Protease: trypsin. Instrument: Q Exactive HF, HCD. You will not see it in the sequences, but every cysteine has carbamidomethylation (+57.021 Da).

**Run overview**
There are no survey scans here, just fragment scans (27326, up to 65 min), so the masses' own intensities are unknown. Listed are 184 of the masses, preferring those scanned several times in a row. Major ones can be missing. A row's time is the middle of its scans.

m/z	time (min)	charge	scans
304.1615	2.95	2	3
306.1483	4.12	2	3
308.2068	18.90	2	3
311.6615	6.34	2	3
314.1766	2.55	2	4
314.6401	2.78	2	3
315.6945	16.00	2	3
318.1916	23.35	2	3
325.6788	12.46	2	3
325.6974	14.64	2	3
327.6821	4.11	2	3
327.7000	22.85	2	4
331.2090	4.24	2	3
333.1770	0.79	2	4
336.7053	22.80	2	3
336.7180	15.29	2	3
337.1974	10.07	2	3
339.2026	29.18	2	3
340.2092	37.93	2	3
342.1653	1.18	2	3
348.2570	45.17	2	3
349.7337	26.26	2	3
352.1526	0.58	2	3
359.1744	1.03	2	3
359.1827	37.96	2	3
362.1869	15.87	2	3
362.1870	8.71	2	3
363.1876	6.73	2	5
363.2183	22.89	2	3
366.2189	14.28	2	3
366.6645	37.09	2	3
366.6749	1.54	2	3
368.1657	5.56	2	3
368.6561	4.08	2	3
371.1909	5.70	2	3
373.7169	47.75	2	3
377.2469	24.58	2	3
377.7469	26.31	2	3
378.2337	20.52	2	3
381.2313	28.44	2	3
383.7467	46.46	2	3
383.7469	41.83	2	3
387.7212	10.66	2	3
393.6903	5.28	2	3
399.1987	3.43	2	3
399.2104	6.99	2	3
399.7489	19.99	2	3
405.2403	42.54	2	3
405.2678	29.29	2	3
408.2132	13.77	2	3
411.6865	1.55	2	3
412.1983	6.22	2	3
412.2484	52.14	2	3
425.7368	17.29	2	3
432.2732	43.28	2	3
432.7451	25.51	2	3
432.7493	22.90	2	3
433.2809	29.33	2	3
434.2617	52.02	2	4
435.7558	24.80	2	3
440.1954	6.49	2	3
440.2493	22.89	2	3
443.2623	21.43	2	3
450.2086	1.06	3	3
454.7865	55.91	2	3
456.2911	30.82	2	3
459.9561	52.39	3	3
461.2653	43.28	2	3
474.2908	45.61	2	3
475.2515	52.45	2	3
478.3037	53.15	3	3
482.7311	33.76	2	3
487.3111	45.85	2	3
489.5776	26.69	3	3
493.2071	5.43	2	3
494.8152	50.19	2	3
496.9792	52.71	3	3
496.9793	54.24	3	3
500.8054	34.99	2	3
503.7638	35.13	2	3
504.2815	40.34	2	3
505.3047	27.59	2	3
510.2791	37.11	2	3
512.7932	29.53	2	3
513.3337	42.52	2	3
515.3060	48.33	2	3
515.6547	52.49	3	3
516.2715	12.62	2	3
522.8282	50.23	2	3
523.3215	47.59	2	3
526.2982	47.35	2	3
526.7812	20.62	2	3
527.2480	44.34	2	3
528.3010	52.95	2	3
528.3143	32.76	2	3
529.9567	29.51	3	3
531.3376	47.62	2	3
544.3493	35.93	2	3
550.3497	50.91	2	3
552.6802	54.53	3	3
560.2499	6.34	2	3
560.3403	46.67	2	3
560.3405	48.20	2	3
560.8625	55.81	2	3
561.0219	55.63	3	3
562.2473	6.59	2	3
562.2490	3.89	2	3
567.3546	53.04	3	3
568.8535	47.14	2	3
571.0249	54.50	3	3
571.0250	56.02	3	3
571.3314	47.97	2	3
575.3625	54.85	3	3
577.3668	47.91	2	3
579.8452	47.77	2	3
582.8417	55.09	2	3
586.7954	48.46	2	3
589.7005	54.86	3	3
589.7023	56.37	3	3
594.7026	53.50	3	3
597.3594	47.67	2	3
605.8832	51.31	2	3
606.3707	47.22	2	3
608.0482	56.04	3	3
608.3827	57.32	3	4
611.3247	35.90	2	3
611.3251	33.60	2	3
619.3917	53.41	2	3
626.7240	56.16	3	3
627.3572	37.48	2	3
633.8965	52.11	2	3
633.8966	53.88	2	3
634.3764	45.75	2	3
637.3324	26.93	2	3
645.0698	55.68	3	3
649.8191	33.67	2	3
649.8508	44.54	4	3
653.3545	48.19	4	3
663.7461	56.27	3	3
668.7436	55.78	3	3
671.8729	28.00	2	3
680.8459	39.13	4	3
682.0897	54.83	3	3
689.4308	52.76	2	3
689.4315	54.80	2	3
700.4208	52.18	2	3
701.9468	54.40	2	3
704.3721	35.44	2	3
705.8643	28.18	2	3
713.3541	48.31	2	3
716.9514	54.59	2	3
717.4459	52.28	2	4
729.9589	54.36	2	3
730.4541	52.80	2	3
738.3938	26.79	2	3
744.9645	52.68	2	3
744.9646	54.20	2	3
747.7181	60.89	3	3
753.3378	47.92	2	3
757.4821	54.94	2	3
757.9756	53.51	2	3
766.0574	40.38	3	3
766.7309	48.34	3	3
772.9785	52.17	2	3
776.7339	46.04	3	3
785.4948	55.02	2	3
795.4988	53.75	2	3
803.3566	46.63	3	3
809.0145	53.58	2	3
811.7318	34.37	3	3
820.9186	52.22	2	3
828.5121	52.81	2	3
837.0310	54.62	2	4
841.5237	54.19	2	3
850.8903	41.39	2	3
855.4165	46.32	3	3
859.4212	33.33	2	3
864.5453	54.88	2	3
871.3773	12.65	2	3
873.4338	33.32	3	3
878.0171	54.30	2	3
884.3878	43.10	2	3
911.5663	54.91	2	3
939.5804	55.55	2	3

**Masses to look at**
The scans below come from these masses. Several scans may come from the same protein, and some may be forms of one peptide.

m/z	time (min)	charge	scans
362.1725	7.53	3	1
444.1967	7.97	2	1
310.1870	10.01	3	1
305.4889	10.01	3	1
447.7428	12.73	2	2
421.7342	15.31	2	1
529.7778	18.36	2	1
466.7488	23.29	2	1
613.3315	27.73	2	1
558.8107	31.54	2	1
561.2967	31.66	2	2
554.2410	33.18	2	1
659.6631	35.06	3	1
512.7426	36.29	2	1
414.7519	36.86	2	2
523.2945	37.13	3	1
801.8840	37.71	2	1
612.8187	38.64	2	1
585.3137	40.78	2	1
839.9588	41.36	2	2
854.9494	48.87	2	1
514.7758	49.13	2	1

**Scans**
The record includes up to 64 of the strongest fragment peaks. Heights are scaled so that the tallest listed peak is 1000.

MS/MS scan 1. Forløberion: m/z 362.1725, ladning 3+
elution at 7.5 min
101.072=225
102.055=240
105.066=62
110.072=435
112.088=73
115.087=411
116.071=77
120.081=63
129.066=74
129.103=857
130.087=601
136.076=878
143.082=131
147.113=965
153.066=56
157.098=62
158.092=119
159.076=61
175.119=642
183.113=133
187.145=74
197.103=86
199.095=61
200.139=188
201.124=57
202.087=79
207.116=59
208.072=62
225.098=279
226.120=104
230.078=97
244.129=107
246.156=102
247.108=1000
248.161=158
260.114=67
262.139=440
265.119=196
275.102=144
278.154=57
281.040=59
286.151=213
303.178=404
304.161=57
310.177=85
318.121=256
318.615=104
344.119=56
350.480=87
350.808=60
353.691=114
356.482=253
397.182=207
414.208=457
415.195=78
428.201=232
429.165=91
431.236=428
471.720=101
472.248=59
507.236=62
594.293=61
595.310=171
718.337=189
Fragment matches:
- y1 +K, 147.113
- y2 +D, 262.139
- y6, 718.337
- y7^2 +H, 428.201
- y8^2 +S, 471.720
- y9^2 +A, 507.236
- b2 +AA, 143.082
- y1-H2O, 129.103
- y1-NH3, 130.087
- y2-H2O, 244.129
- a2, 115.087
- NDN internal, 344.119
- imm H, 110.072
Sequence: AASHNDNLDK
Chance of being right: 99%

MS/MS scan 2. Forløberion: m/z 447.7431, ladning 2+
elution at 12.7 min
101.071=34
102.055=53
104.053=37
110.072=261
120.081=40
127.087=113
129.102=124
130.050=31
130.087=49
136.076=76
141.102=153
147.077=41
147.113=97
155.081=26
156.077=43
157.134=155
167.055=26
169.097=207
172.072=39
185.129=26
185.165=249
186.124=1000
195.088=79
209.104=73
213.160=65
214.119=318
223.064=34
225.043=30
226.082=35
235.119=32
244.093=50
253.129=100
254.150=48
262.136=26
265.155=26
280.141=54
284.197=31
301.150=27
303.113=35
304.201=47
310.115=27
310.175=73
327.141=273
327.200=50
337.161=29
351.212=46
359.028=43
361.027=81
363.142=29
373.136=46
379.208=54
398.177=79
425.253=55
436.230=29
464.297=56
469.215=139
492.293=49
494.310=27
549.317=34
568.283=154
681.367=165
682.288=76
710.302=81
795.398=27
Fragment matches:
- y3 +HGN, 327.141
- y4 +A, 398.177
- y5 +A, 469.215
- y6 +V, 568.283
- y7 +I, 681.367
- b2 +NV, 214.119
- b3 +I, 327.200
- y2-H2O, 172.072
- y3-NH3, 310.115
- b3-NH3, 310.175
- a2, 186.124
- VI-CO internal, 185.165
- HG internal, 195.088
- AH internal, 209.104
- VI internal, 213.160
- AAH internal, 280.141
- IVA internal, 284.197
- AAHG internal, 337.161
- VAAH internal, 379.208
- imm H, 110.072
Sequence: NVIVAAHGN
Chance of being right: 99%

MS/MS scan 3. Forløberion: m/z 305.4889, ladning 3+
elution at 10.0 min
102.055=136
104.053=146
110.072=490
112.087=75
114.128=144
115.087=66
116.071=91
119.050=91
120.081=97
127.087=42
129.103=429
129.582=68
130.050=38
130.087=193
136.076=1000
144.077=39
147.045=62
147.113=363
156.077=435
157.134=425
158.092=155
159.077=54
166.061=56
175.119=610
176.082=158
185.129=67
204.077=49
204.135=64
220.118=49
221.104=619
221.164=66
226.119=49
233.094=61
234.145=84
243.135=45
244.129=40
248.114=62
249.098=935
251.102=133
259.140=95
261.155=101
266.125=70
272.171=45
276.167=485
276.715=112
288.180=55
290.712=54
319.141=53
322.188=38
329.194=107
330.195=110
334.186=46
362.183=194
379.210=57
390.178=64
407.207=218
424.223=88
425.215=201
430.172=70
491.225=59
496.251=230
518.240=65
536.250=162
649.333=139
Fragment matches:
- y1 +R, 175.119
- y2 +T, 276.167
- y3 +M, 407.207
- y4 +E, 536.250
- y5 +L, 649.333
- b2 +QH, 266.125
- b3 +L, 379.210
- y1-NH3, 158.092
- y2-NH3, 259.140
- y2-H2O^2, 129.582
- y3-NH3, 390.178
- y4-H2O, 518.240
- b2-H2O, 248.114
- b2-NH3, 249.098
- b3-NH3, 362.183
- b4-NH3, 491.225
- imm E, 102.055
- imm M, 104.053
- imm H, 110.072
- imm R-NH3, 112.087
Sequence: QHLEMTR
Chance of being right: 99%

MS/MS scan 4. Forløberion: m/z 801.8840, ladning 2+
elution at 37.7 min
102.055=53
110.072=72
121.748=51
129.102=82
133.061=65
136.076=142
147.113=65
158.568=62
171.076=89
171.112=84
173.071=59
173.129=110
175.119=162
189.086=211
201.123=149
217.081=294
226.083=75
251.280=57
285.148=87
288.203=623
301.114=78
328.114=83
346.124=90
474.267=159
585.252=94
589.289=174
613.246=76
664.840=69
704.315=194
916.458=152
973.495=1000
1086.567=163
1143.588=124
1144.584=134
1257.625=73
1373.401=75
Fragment matches:
- y1 +R, 175.119
- y2 +L, 288.203
- y4 +AD, 474.267
- y5 +D, 589.289
- y6 +D, 704.315
- y8 +IV, 916.458
- y9 +G, 973.495
- y10 +L, 1086.567
- y11 +G, 1143.588
- y12 +N, 1257.625
- b2 +SE, 217.081
- b3 +E, 346.124
- b3-H2O, 328.114
- b6-NH3, 613.246
- a2, 189.086
- GL internal, 171.112
- ENG internal, 301.114
- imm E, 102.055
- y11 iso1, 1144.584
Sequence: SEENGLGIVDDADLR
Chance of being right: 99%

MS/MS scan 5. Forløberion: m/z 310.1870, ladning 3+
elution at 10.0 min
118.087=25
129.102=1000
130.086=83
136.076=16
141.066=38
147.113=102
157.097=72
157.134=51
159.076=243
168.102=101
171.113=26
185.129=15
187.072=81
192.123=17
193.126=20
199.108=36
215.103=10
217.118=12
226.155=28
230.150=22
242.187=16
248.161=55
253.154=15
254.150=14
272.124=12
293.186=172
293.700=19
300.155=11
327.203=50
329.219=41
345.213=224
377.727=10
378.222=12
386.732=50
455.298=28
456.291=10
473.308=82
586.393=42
Fragment matches:
- y1 +K, 147.113
- y2 +T, 248.161
- y3 +P, 345.213
- y4 +K, 473.308
- y5 +I, 586.393
- y5^2, 293.700
- y6^2 +A, 329.219
- y7^2 +D, 386.732
- b2 +GV, 157.097
- b3 +D, 272.124
- y1-NH3, 130.086
- y2-H2O, 230.150
- y3-H2O, 327.203
- y4-H2O, 455.298
- y7-H2O^2, 377.727
- y7-NH3^2, 378.222
- a2, 129.102
- AI-CO internal, 157.134
- DA-CO internal, 159.076
- PT-CO internal, 171.113
- AI internal, 185.129
- DA internal, 187.072
- PT internal, 199.108
- VD internal, 215.103
- KP internal, 226.155
- IK internal, 242.187
- DAI internal, 300.155
Sequence: GVDAIKPTK
Chance of being right: 99%

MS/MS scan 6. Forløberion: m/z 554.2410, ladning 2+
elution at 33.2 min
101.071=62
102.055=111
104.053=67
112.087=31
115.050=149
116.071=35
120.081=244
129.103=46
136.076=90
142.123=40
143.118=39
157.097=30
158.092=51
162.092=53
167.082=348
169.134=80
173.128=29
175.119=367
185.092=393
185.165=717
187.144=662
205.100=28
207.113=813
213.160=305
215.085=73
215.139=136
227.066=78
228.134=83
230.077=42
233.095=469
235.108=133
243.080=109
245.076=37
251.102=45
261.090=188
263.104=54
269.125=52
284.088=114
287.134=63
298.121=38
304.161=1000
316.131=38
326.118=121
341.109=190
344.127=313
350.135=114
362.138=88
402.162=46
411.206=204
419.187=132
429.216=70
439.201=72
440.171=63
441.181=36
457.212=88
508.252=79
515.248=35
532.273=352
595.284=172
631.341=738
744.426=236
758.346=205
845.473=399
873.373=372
Fragment matches:
- y1 +R, 175.119
- y2 +E, 304.161
- y4 +GF, 508.252
- y5 +S, 595.284
- y6 +Y, 758.346
- y7 +D, 873.373
- b2 +SF, 235.108
- b3 +D, 350.135
- y1-NH3, 158.092
- y2-NH3, 287.134
- a2, 207.113
- imm E, 102.055
- imm R-NH3, 112.087
- imm F, 120.081
- imm Y, 136.076
Sequence: SFDYSGFER
Chance of being right: 99%

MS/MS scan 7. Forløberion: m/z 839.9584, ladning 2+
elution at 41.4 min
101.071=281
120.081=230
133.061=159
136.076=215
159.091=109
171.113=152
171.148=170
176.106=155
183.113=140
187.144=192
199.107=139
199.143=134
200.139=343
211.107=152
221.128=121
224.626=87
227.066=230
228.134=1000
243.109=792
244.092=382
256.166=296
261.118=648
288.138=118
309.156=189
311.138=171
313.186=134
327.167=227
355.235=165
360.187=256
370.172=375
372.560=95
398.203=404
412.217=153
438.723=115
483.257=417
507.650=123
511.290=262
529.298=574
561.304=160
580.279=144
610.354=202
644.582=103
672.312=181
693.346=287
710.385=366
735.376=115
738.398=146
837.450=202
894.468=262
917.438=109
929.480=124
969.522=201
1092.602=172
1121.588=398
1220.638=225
Fragment matches:
- y1 +N, 133.061
- y2 +Q, 261.118
- y3 +V, 360.187
- y10, 969.522
- b2 +QV, 228.134
- b4 +PS, 412.217
- b7 +GQL, 710.385
- b9 +PS, 894.468
- b12 +AVG, 1121.588
- y2-H2O, 243.109
- y2-NH3, 244.092
- b2-NH3, 211.107
- b6-NH3, 580.279
- b7-NH3, 693.346
- a1, 101.071
- a2, 200.139
- VGV internal, 256.166
- VGVV internal, 355.235
- PSGQ internal, 370.172
- PSGQL internal, 483.257
- PSAVGV internal, 511.290
Sequence: QVPSGQLPSAVGVVVQN
Chance of being right: 99%

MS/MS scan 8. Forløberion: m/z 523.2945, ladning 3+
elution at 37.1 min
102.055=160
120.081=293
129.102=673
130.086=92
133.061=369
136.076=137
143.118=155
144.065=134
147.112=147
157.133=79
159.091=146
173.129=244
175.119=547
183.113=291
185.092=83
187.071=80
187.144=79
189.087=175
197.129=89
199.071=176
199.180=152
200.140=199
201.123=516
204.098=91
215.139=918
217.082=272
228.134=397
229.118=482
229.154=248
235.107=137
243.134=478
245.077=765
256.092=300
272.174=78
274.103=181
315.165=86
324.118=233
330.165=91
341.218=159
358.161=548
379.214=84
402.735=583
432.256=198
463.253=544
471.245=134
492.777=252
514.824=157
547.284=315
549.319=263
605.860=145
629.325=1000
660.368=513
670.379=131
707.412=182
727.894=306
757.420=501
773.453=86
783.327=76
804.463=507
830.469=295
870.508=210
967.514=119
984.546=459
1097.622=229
Fragment matches:
- y1 +R, 175.119
- y5, 629.325
- y5^2, 315.165
- y6 +K, 757.420
- y6^2, 379.214
- y7 +I, 870.508
- y8 +N, 984.546
- y8^2, 492.777
- y9 +I, 1097.622
- y9^2, 549.319
- y10^2 +I, 605.860
- y11^2 +E, 670.379
- y12^2 +D, 727.894
- b2 +ID, 229.118
- b3 +E, 358.161
- b4 +I, 471.245
- y8-NH3, 967.514
- a2, 201.123
- a3, 330.165
- IIN internal, 341.218
- imm E, 102.055
Sequence: IDEIINIKPEIDR
Chance of being right: 99%

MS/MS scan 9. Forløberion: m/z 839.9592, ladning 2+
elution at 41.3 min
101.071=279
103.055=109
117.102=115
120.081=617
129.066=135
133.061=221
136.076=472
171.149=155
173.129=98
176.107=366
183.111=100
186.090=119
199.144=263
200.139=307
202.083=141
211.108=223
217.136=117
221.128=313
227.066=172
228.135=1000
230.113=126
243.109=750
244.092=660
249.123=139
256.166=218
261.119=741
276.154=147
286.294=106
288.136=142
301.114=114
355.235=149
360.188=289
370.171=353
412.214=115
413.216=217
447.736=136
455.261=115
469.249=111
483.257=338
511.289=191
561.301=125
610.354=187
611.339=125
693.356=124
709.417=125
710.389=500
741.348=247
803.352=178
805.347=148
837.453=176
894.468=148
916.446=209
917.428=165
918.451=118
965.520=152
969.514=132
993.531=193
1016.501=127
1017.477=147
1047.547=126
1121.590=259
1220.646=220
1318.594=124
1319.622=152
Same precursor as scan 7 and at about the same time. The peaks in common include scan 7's b2, b4, b7, b9, b12, y1, y2 and y3.
Fragment matches:
- y1 +N, 133.061
- y2 +Q, 261.119
- y3 +V, 360.188
- b2 +QV, 228.135
- b4 +PS, 412.214
- b5 +G, 469.249
- b7 +QL, 710.389
- b9 +PS, 894.468
- b10 +A, 965.520
- b12 +VG, 1121.590
- b13 +V, 1220.646
- y2-H2O, 243.109
- y2-NH3, 244.092
- b2-NH3, 211.108
- b7-NH3, 693.356
- b11-NH3, 1047.547
- a1, 101.071
- a2, 200.139
- VGV internal, 256.166
- VGVV internal, 355.235
- PSGQ internal, 370.171
- PSGQL internal, 483.257
- PSAVGV internal, 511.289
Sequence: QVPSGQLPSAVGVVVQN
Chance of being right: 99%

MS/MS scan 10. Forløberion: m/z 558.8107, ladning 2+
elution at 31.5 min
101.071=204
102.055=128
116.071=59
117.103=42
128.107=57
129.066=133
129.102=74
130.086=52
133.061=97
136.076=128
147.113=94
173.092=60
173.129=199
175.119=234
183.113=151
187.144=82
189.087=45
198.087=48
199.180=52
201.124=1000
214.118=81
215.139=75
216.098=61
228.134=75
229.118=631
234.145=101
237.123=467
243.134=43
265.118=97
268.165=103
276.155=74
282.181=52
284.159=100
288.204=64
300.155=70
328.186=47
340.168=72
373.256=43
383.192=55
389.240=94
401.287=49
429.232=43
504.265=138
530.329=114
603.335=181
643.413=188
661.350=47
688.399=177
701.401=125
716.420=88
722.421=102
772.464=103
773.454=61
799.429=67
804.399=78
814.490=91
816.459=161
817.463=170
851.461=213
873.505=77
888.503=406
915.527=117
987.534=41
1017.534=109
Fragment matches:
- y1 +K, 147.113
- y2 +E, 276.155
- y3 +L, 389.240
- y4 +D, 504.265
- y5 +V, 603.335
- y6 +I, 716.420
- y7 +T, 817.463
- y8 +A, 888.503
- b2 +VE, 229.118
- b3 +A, 300.155
- y1-H2O, 129.102
- y1-NH3, 130.086
- b4-H2O, 383.192
- a2, 201.124
- IVD internal, 328.186
- TIVD internal, 429.232
- imm E, 102.055
Sequence: VEATIVDLEK
Chance of being right: 99%

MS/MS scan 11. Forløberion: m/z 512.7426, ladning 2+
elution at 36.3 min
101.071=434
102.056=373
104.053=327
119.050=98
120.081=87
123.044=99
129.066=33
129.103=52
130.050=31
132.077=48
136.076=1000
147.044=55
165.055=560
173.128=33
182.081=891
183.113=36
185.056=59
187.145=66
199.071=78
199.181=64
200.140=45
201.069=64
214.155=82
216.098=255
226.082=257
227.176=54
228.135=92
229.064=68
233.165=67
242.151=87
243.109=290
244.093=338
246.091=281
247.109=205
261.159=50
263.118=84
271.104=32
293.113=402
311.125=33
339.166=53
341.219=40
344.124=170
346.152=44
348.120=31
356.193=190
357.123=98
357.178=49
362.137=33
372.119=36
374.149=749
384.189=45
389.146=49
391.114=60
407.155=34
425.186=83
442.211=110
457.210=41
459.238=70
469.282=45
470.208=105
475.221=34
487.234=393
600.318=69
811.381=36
Fragment matches:
- y1 +Y, 182.081
- y2 +E, 311.125
- b2 +MN, 246.091
- b3 +Q, 374.149
- b4 +L, 487.234
- b5 +I, 600.318
- y2-H2O, 293.113
- y3-H2O, 407.155
- b2-NH3, 229.064
- b3-NH3, 357.123
- b4-NH3, 470.208
- a3, 346.152
- a4, 459.238
- LI-CO internal, 199.181
- IN-CO internal, 200.140
- QL-CO internal, 214.155
- NE-CO internal, 216.098
- NE-H2O internal, 226.082
- LI internal, 227.176
- IN internal, 228.135
- QL internal, 242.151
- NQ internal, 243.109
- NE internal, 244.093
- INE-H2O internal, 339.166
- LIN internal, 341.219
- NQL internal, 356.193
- INE internal, 357.178
- imm Q, 101.071
- imm E, 102.056
- imm M, 104.053
- imm Y, 136.076
Sequence: MNQLINEY
Chance of being right: 99%

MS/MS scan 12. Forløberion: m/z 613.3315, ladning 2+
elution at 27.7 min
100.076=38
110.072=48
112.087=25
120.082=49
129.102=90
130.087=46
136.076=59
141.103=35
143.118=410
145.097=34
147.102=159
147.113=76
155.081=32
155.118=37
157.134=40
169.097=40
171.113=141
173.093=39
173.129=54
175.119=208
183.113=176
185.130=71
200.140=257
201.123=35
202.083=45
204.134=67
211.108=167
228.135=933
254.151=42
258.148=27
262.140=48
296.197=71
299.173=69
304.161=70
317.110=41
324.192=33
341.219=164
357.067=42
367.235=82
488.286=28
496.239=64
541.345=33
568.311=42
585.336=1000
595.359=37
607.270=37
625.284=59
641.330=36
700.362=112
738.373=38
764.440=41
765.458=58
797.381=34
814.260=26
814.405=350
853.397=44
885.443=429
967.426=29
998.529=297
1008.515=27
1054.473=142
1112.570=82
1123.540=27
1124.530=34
Fragment matches:
- y1 +R, 175.119
- y2 +E, 304.161
- y4 +AI, 488.286
- y5 +P, 585.336
- y6 +D, 700.362
- y7 +N, 814.405
- y8 +A, 885.443
- y9 +L, 998.529
- y10 +N, 1112.570
- b2 +IN, 228.135
- b3 +L, 341.219
- b6 +AND, 641.330
- b7 +P, 738.373
- y5-NH3, 568.311
- y7-NH3, 797.381
- b2-NH3, 211.108
- b3-NH3, 324.192
- a2, 200.140
- PA-CO internal, 141.103
- LA-CO internal, 157.134
- PA internal, 169.097
- LA internal, 185.130
- NLA internal, 299.173
- imm R-NH3, 112.087
Sequence: INLANDPAIER
Chance of being right: 99%

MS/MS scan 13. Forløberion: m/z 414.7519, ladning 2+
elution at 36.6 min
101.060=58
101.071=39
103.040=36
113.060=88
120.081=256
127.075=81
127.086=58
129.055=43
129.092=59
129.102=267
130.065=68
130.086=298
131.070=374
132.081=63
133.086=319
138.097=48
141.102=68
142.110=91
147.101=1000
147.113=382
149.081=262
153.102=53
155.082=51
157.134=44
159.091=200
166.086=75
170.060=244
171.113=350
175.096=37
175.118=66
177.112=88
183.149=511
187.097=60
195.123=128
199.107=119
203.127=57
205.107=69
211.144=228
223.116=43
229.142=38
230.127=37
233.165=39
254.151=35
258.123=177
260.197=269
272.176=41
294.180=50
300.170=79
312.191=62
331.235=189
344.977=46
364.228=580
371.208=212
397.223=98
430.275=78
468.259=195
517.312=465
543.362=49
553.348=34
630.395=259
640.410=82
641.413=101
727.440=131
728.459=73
Fragment matches:
- y1 +K, 147.113
- y2 +L, 260.197
- y3 +A, 331.235
- y4 +W, 517.312
- y5 +I, 630.395
- y6^2 +P, 364.228
- b2 +TP, 199.107
- b3 +I, 312.191
- y1-H2O, 129.102
- y1-NH3, 130.086
- b3-H2O, 294.180
- a2, 171.113
- IWA internal, 371.208
- PIW internal, 397.223
- PIWA internal, 468.259
- imm W, 159.091
Sequence: TPIWALK
Chance of being right: 99%

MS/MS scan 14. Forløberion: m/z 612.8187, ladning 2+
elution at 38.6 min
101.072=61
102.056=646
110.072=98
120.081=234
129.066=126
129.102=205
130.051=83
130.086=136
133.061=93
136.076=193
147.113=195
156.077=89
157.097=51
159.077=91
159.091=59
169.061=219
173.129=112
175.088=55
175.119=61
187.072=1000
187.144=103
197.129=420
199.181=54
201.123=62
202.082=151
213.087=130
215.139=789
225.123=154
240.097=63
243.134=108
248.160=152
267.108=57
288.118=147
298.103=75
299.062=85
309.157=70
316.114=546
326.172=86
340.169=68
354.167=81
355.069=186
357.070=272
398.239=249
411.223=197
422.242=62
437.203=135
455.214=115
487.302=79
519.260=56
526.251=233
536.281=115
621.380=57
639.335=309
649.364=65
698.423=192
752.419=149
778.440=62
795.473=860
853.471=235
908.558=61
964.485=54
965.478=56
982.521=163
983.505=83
Fragment matches:
- y1 +K, 147.113
- y2 +T, 248.160
- y3 +Y, 411.223
- y4 +D, 526.251
- y5 +I, 639.335
- y6 +L, 752.419
- y7 +T, 853.471
- y8 +E, 982.521
- b2 +EI, 243.134
- y1-H2O, 129.102
- y1-NH3, 130.086
- y8-H2O, 964.485
- y8-NH3, 965.478
- b2-H2O, 225.123
- b3-H2O, 354.167
- b4-H2O, 455.214
- a1, 102.056
- a2, 215.139
- imm Y, 136.076
Sequence: EIETLIDYTK
Chance of being right: 99%

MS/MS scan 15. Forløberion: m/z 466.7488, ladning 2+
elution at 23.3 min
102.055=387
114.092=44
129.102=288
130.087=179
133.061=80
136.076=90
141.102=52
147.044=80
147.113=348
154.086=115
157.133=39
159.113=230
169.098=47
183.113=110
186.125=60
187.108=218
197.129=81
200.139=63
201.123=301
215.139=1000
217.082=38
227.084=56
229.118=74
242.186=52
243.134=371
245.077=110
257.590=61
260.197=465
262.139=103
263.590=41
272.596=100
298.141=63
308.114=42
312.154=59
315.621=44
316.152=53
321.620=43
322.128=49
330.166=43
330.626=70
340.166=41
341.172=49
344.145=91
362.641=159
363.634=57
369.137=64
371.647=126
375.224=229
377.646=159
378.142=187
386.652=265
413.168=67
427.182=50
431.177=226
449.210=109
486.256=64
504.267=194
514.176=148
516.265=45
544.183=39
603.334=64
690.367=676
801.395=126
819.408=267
Fragment matches:
- y1 +K, 147.113
- y2 +L, 260.197
- y3 +D, 375.224
- y4 +E, 504.267
- y5 +V, 603.334
- y6 +S, 690.367
- y7 +E, 819.408
- b2 +LE, 243.134
- b3 +S, 330.166
- y1-H2O, 129.102
- y1-NH3, 130.087
- y2-H2O, 242.186
- y4-H2O, 486.256
- y7-H2O, 801.395
- b3-H2O, 312.154
- a2, 215.139
- SV-CO internal, 159.113
- SV-H2O internal, 169.098
- SV internal, 187.108
- VE-CO internal, 201.123
- ES internal, 217.082
- VE internal, 229.118
- ED internal, 245.077
- ESV-H2O internal, 298.141
- ESV internal, 316.152
- VED internal, 344.145
- SVED internal, 431.177
- imm E, 102.055
Sequence: LESVEDLK
Chance of being right: 99%

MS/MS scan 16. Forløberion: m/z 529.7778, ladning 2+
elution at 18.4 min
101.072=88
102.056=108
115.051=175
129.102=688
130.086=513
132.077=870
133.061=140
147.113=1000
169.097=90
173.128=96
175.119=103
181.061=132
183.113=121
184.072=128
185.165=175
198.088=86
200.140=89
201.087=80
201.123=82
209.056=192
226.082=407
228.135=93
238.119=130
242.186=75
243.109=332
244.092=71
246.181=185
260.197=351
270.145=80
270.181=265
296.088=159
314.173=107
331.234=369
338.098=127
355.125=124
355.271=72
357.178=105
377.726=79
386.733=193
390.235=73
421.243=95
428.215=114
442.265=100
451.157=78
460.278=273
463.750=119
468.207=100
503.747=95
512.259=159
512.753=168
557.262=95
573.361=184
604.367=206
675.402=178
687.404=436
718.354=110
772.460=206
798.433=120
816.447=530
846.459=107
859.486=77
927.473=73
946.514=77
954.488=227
Fragment matches:
- y1 +K, 147.113
- y2 +I, 260.197
- y3 +A, 331.234
- y4 +E, 460.278
- y5 +L, 573.361
- y6 +N, 687.404
- y7 +E, 816.447
- b2 +NQ, 243.109
- y1-H2O, 129.102
- y1-NH3, 130.086
- y2-H2O, 242.186
- y4-H2O, 442.265
- y7-H2O, 798.433
- y8-NH3, 927.473
- y8-H2O^2, 463.750
- b2-NH3, 226.082
- b3-NH3, 355.125
- NL-CO internal, 200.140
- EA internal, 201.087
- NL internal, 228.135
- EN internal, 244.092
- LEA internal, 314.173
- ENL internal, 357.178
- NLEA internal, 428.215
- imm Q, 101.072
- imm E, 102.056
Sequence: NQENLEAIK
Chance of being right: 99%

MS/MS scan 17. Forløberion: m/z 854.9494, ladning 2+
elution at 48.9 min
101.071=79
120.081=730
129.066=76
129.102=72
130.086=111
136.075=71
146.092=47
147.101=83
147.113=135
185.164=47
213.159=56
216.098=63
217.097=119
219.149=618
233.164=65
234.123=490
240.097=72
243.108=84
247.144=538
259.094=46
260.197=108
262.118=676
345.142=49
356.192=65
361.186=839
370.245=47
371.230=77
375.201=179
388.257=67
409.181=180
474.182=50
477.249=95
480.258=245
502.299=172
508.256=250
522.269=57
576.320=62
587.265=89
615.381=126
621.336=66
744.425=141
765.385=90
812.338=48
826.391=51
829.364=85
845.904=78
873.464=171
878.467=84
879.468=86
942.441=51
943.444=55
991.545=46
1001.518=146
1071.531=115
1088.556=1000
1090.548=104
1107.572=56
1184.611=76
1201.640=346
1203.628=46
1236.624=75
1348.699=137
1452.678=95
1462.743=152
Fragment matches: -
Sequence: unassigned

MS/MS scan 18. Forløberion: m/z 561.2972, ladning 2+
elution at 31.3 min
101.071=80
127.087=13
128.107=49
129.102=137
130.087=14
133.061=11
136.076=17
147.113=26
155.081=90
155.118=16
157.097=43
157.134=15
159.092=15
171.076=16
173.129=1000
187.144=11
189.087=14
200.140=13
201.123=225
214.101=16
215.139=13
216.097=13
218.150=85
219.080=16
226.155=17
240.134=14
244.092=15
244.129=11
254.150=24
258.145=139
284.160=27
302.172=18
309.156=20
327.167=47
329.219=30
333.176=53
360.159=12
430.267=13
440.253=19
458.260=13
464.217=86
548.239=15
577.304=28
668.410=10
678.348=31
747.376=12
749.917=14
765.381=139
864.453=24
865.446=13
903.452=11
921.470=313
Fragment matches:
- y1 +K, 147.113
- y2 +A, 218.150
- y3 +D, 333.176
- y4 +M, 464.217
- y5 +I, 577.304
- y6 +T, 678.348
- y7 +S, 765.381
- y8 +V, 864.453
- y9 +G, 921.470
- b2 +TV, 201.123
- b3 +G, 258.145
- y1-H2O, 129.102
- y1-NH3, 130.087
- y2-H2O, 200.140
- y7-H2O, 747.376
- y9-H2O, 903.452
- b3-H2O, 240.134
- a2, 173.129
- VG internal, 157.097
- ST-H2O internal, 171.076
- TI-CO internal, 187.144
- ST internal, 189.087
- TI internal, 215.139
- GVS internal, 244.129
- STI-H2O internal, 284.160
- STI internal, 302.172
- IMD internal, 360.159
Sequence: TVGVSTIMDAK
Chance of being right: 99%

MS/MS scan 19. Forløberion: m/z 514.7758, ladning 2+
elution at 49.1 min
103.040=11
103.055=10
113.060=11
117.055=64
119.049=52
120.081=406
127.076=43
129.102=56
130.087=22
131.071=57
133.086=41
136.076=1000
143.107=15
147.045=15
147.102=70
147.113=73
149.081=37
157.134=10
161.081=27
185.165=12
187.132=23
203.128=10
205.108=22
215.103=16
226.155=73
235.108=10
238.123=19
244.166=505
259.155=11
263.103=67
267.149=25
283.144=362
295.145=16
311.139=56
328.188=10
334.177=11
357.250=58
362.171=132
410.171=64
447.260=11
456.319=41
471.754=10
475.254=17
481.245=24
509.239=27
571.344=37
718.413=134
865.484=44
Fragment matches:
- y1 +K, 147.113
- y2 +P, 244.166
- y3 +L, 357.250
- y4 +V, 456.319
- y5 +N(+0.98), 571.344
- y6 +F, 718.413
- y7 +F, 865.484
- b2 +YF, 311.139
- y1-H2O, 129.102
- y1-NH3, 130.087
- y2-H2O, 226.155
- a2, 283.144
- N(+0.98)V internal, 215.103
- FN(+0.98)-CO internal, 235.108
- FN(+0.98) internal, 263.103
- FF-CO internal, 267.149
- FF internal, 295.145
- N(+0.98)VL internal, 328.188
- FN(+0.98)V internal, 362.171
- FFN(+0.98) internal, 410.171
- FN(+0.98)VL internal, 475.254
- FFN(+0.98)V internal, 509.239
- imm F, 120.081
- imm Y, 136.076
Sequence: YFFN(+0.98)VLPK
Chance of being right: 99%

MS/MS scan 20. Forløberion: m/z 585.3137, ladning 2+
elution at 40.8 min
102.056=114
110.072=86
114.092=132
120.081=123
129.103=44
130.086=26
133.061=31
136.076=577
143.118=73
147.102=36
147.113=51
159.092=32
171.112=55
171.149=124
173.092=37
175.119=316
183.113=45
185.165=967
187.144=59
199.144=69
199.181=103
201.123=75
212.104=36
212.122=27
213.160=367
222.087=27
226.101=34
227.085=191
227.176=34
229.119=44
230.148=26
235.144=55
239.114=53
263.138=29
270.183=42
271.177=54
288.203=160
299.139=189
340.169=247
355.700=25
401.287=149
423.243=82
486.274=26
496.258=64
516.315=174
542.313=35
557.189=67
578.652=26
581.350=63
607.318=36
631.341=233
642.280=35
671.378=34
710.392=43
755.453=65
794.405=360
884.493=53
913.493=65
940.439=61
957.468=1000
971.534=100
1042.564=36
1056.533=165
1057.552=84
Fragment matches:
- y1 +R, 175.119
- y2 +L, 288.203
- y3 +I, 401.287
- y4 +D, 516.315
- y5 +D, 631.341
- y6 +Y, 794.405
- y7 +Y, 957.468
- y8 +V, 1056.533
- b2 +IV, 213.160
- y2-NH3, 271.177
- y7-NH3, 940.439
- a2, 185.165
- IL-CO internal, 199.181
- DI-CO internal, 201.123
- IL internal, 227.176
- DI internal, 229.119
- VY-CO internal, 235.144
- VY internal, 263.138
- YYDD internal, 557.189
- imm Y, 136.076
Sequence: IVYYDDILR
Chance of being right: 99%

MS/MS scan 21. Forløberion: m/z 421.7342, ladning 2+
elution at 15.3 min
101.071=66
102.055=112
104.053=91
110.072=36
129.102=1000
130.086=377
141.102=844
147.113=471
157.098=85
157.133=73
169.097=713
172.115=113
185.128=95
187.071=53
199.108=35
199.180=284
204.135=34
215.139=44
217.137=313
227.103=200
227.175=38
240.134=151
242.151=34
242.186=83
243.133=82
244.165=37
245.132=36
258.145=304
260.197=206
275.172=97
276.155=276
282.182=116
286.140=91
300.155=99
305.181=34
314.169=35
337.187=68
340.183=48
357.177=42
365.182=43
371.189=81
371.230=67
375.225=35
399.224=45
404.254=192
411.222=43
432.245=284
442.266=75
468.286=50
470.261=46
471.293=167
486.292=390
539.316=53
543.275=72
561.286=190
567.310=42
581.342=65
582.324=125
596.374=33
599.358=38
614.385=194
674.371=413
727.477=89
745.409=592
Fragment matches:
- y1 +K, 147.113
- y2 +E, 276.155
- y3 +V, 375.225
- y4 +G, 432.245
- y5 +E, 561.286
- y6 +L, 674.371
- y7 +A, 745.409
- b2 +PA, 169.097
- b3 +L, 282.182
- b4 +E, 411.222
- b6 +GV, 567.310
- y1-H2O, 129.102
- y1-NH3, 130.086
- y2-H2O, 258.145
- y5-H2O, 543.275
- a2, 141.102
- a6, 539.316
- GV internal, 157.098
- AL-CO internal, 157.133
- AL internal, 185.128
- EG internal, 187.071
- LE-CO internal, 215.139
- LE internal, 243.133
- EGV internal, 286.140
- LEG internal, 300.155
- ALE internal, 314.169
- ALEG internal, 371.189
- LEGV internal, 399.224
- imm E, 102.055
Sequence: PALEGVEK
Chance of being right: 99%

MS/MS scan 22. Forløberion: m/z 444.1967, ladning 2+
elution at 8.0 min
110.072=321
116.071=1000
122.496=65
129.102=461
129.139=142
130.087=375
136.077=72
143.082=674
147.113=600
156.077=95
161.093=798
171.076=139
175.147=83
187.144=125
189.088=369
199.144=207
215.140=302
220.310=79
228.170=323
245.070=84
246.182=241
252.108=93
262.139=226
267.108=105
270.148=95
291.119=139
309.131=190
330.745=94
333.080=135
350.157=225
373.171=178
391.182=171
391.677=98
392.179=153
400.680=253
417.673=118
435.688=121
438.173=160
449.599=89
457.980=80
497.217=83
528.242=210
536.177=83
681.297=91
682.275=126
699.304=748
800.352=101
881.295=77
Fragment matches:
- y1 +K, 147.113
- y2 +D, 262.139
- y3 +E, 391.182
- y4 +H, 528.242
- y6 +GN, 699.304
- y6^2, 350.157
- y7 +T, 800.352
- y7^2, 400.680
- b2 +ST, 189.088
- b5 +GNH, 497.217
- y1-H2O, 129.102
- y1-NH3, 130.087
- y3-H2O, 373.171
- y6-H2O, 681.297
- y6-NH3, 682.275
- y7-H2O^2, 391.677
- b2-H2O, 171.076
- a2, 161.093
- p-NH3^2, 435.688
- NH internal, 252.108
- HE internal, 267.108
- GNH internal, 309.131
- GNHE internal, 438.173
- imm H, 110.072
Sequence: STGNHEDK
Chance of being right: 99%

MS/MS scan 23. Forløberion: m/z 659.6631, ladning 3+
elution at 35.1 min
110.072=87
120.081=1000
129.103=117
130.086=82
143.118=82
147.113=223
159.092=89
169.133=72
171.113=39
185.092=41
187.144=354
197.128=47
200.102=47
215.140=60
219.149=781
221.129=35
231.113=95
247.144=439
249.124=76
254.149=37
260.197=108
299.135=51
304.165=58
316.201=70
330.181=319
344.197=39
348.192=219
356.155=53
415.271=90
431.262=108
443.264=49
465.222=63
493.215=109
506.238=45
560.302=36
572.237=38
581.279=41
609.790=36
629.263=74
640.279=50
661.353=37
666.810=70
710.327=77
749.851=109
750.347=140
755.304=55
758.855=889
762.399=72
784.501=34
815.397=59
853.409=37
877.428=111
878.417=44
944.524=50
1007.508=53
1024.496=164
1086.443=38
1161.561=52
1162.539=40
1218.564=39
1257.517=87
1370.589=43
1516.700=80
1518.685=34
Fragment matches:
- y1 +K, 147.113
- y2 +I, 260.197
- y4 +GN, 431.262
- y5 +E, 560.302
- y6 +T, 661.353
- y7 +T, 762.399
- y8 +D, 877.428
- y9 +F, 1024.496
- y10 +H, 1161.561
- y10^2, 581.279
- y11 +G, 1218.564
- y11^2, 609.790
- y12^2 +N, 666.810
- y13^2 +S, 710.327
- y14 +P, 1516.700
- y14^2, 758.855
- y15^2 +I, 815.397
- b2 +VF, 247.144
- b3 +T, 348.192
- y1-H2O, 129.103
- y1-NH3, 130.086
- y14-H2O^2, 749.851
- y14-NH3^2, 750.347
- b3-H2O, 330.181
- b4-H2O, 443.264
- a2, 219.149
- PS internal, 185.092
- TI-CO internal, 187.144
- TI-H2O internal, 197.128
- TI internal, 215.140
- FT-CO internal, 221.129
- FT-H2O internal, 231.113
- FT internal, 249.124
- PSN internal, 299.135
- PSNG internal, 356.155
- PSNGH internal, 493.215
- PSNGHF internal, 640.279
- imm H, 110.072
- imm F, 120.081
Sequence: VFTIPSNGHFDTTEGNIK
Chance of being right: 99%

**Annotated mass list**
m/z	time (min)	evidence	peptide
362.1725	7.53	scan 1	AASHNDNLDK
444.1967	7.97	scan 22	STGNHEDK
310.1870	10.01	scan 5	GVDAIKPTK
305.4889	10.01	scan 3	QHLEMTR
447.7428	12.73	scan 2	NVIVAAHGN
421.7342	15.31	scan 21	PALEGVEK
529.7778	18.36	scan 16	NQENLEAIK
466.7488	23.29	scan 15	LESVEDLK
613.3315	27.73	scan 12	INLANDPAIER
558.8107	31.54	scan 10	VEATIVDLEK
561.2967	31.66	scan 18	TVGVSTIMDAK
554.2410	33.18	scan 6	SFDYSGFER
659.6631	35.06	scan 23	VFTIPSNGHFDTTEGNIK
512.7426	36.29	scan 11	MNQLINEY
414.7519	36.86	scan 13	TPIWALK
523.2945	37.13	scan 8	IDEIINIKPEIDR
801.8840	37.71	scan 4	SEENGLGIVDDADLR
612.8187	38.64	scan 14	EIETLIDYTK
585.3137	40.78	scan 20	IVYYDDILR
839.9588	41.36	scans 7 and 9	QVPSGQLPSAVGVVVQN
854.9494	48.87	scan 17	unknown
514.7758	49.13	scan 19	YFFN(+0.98)VLPK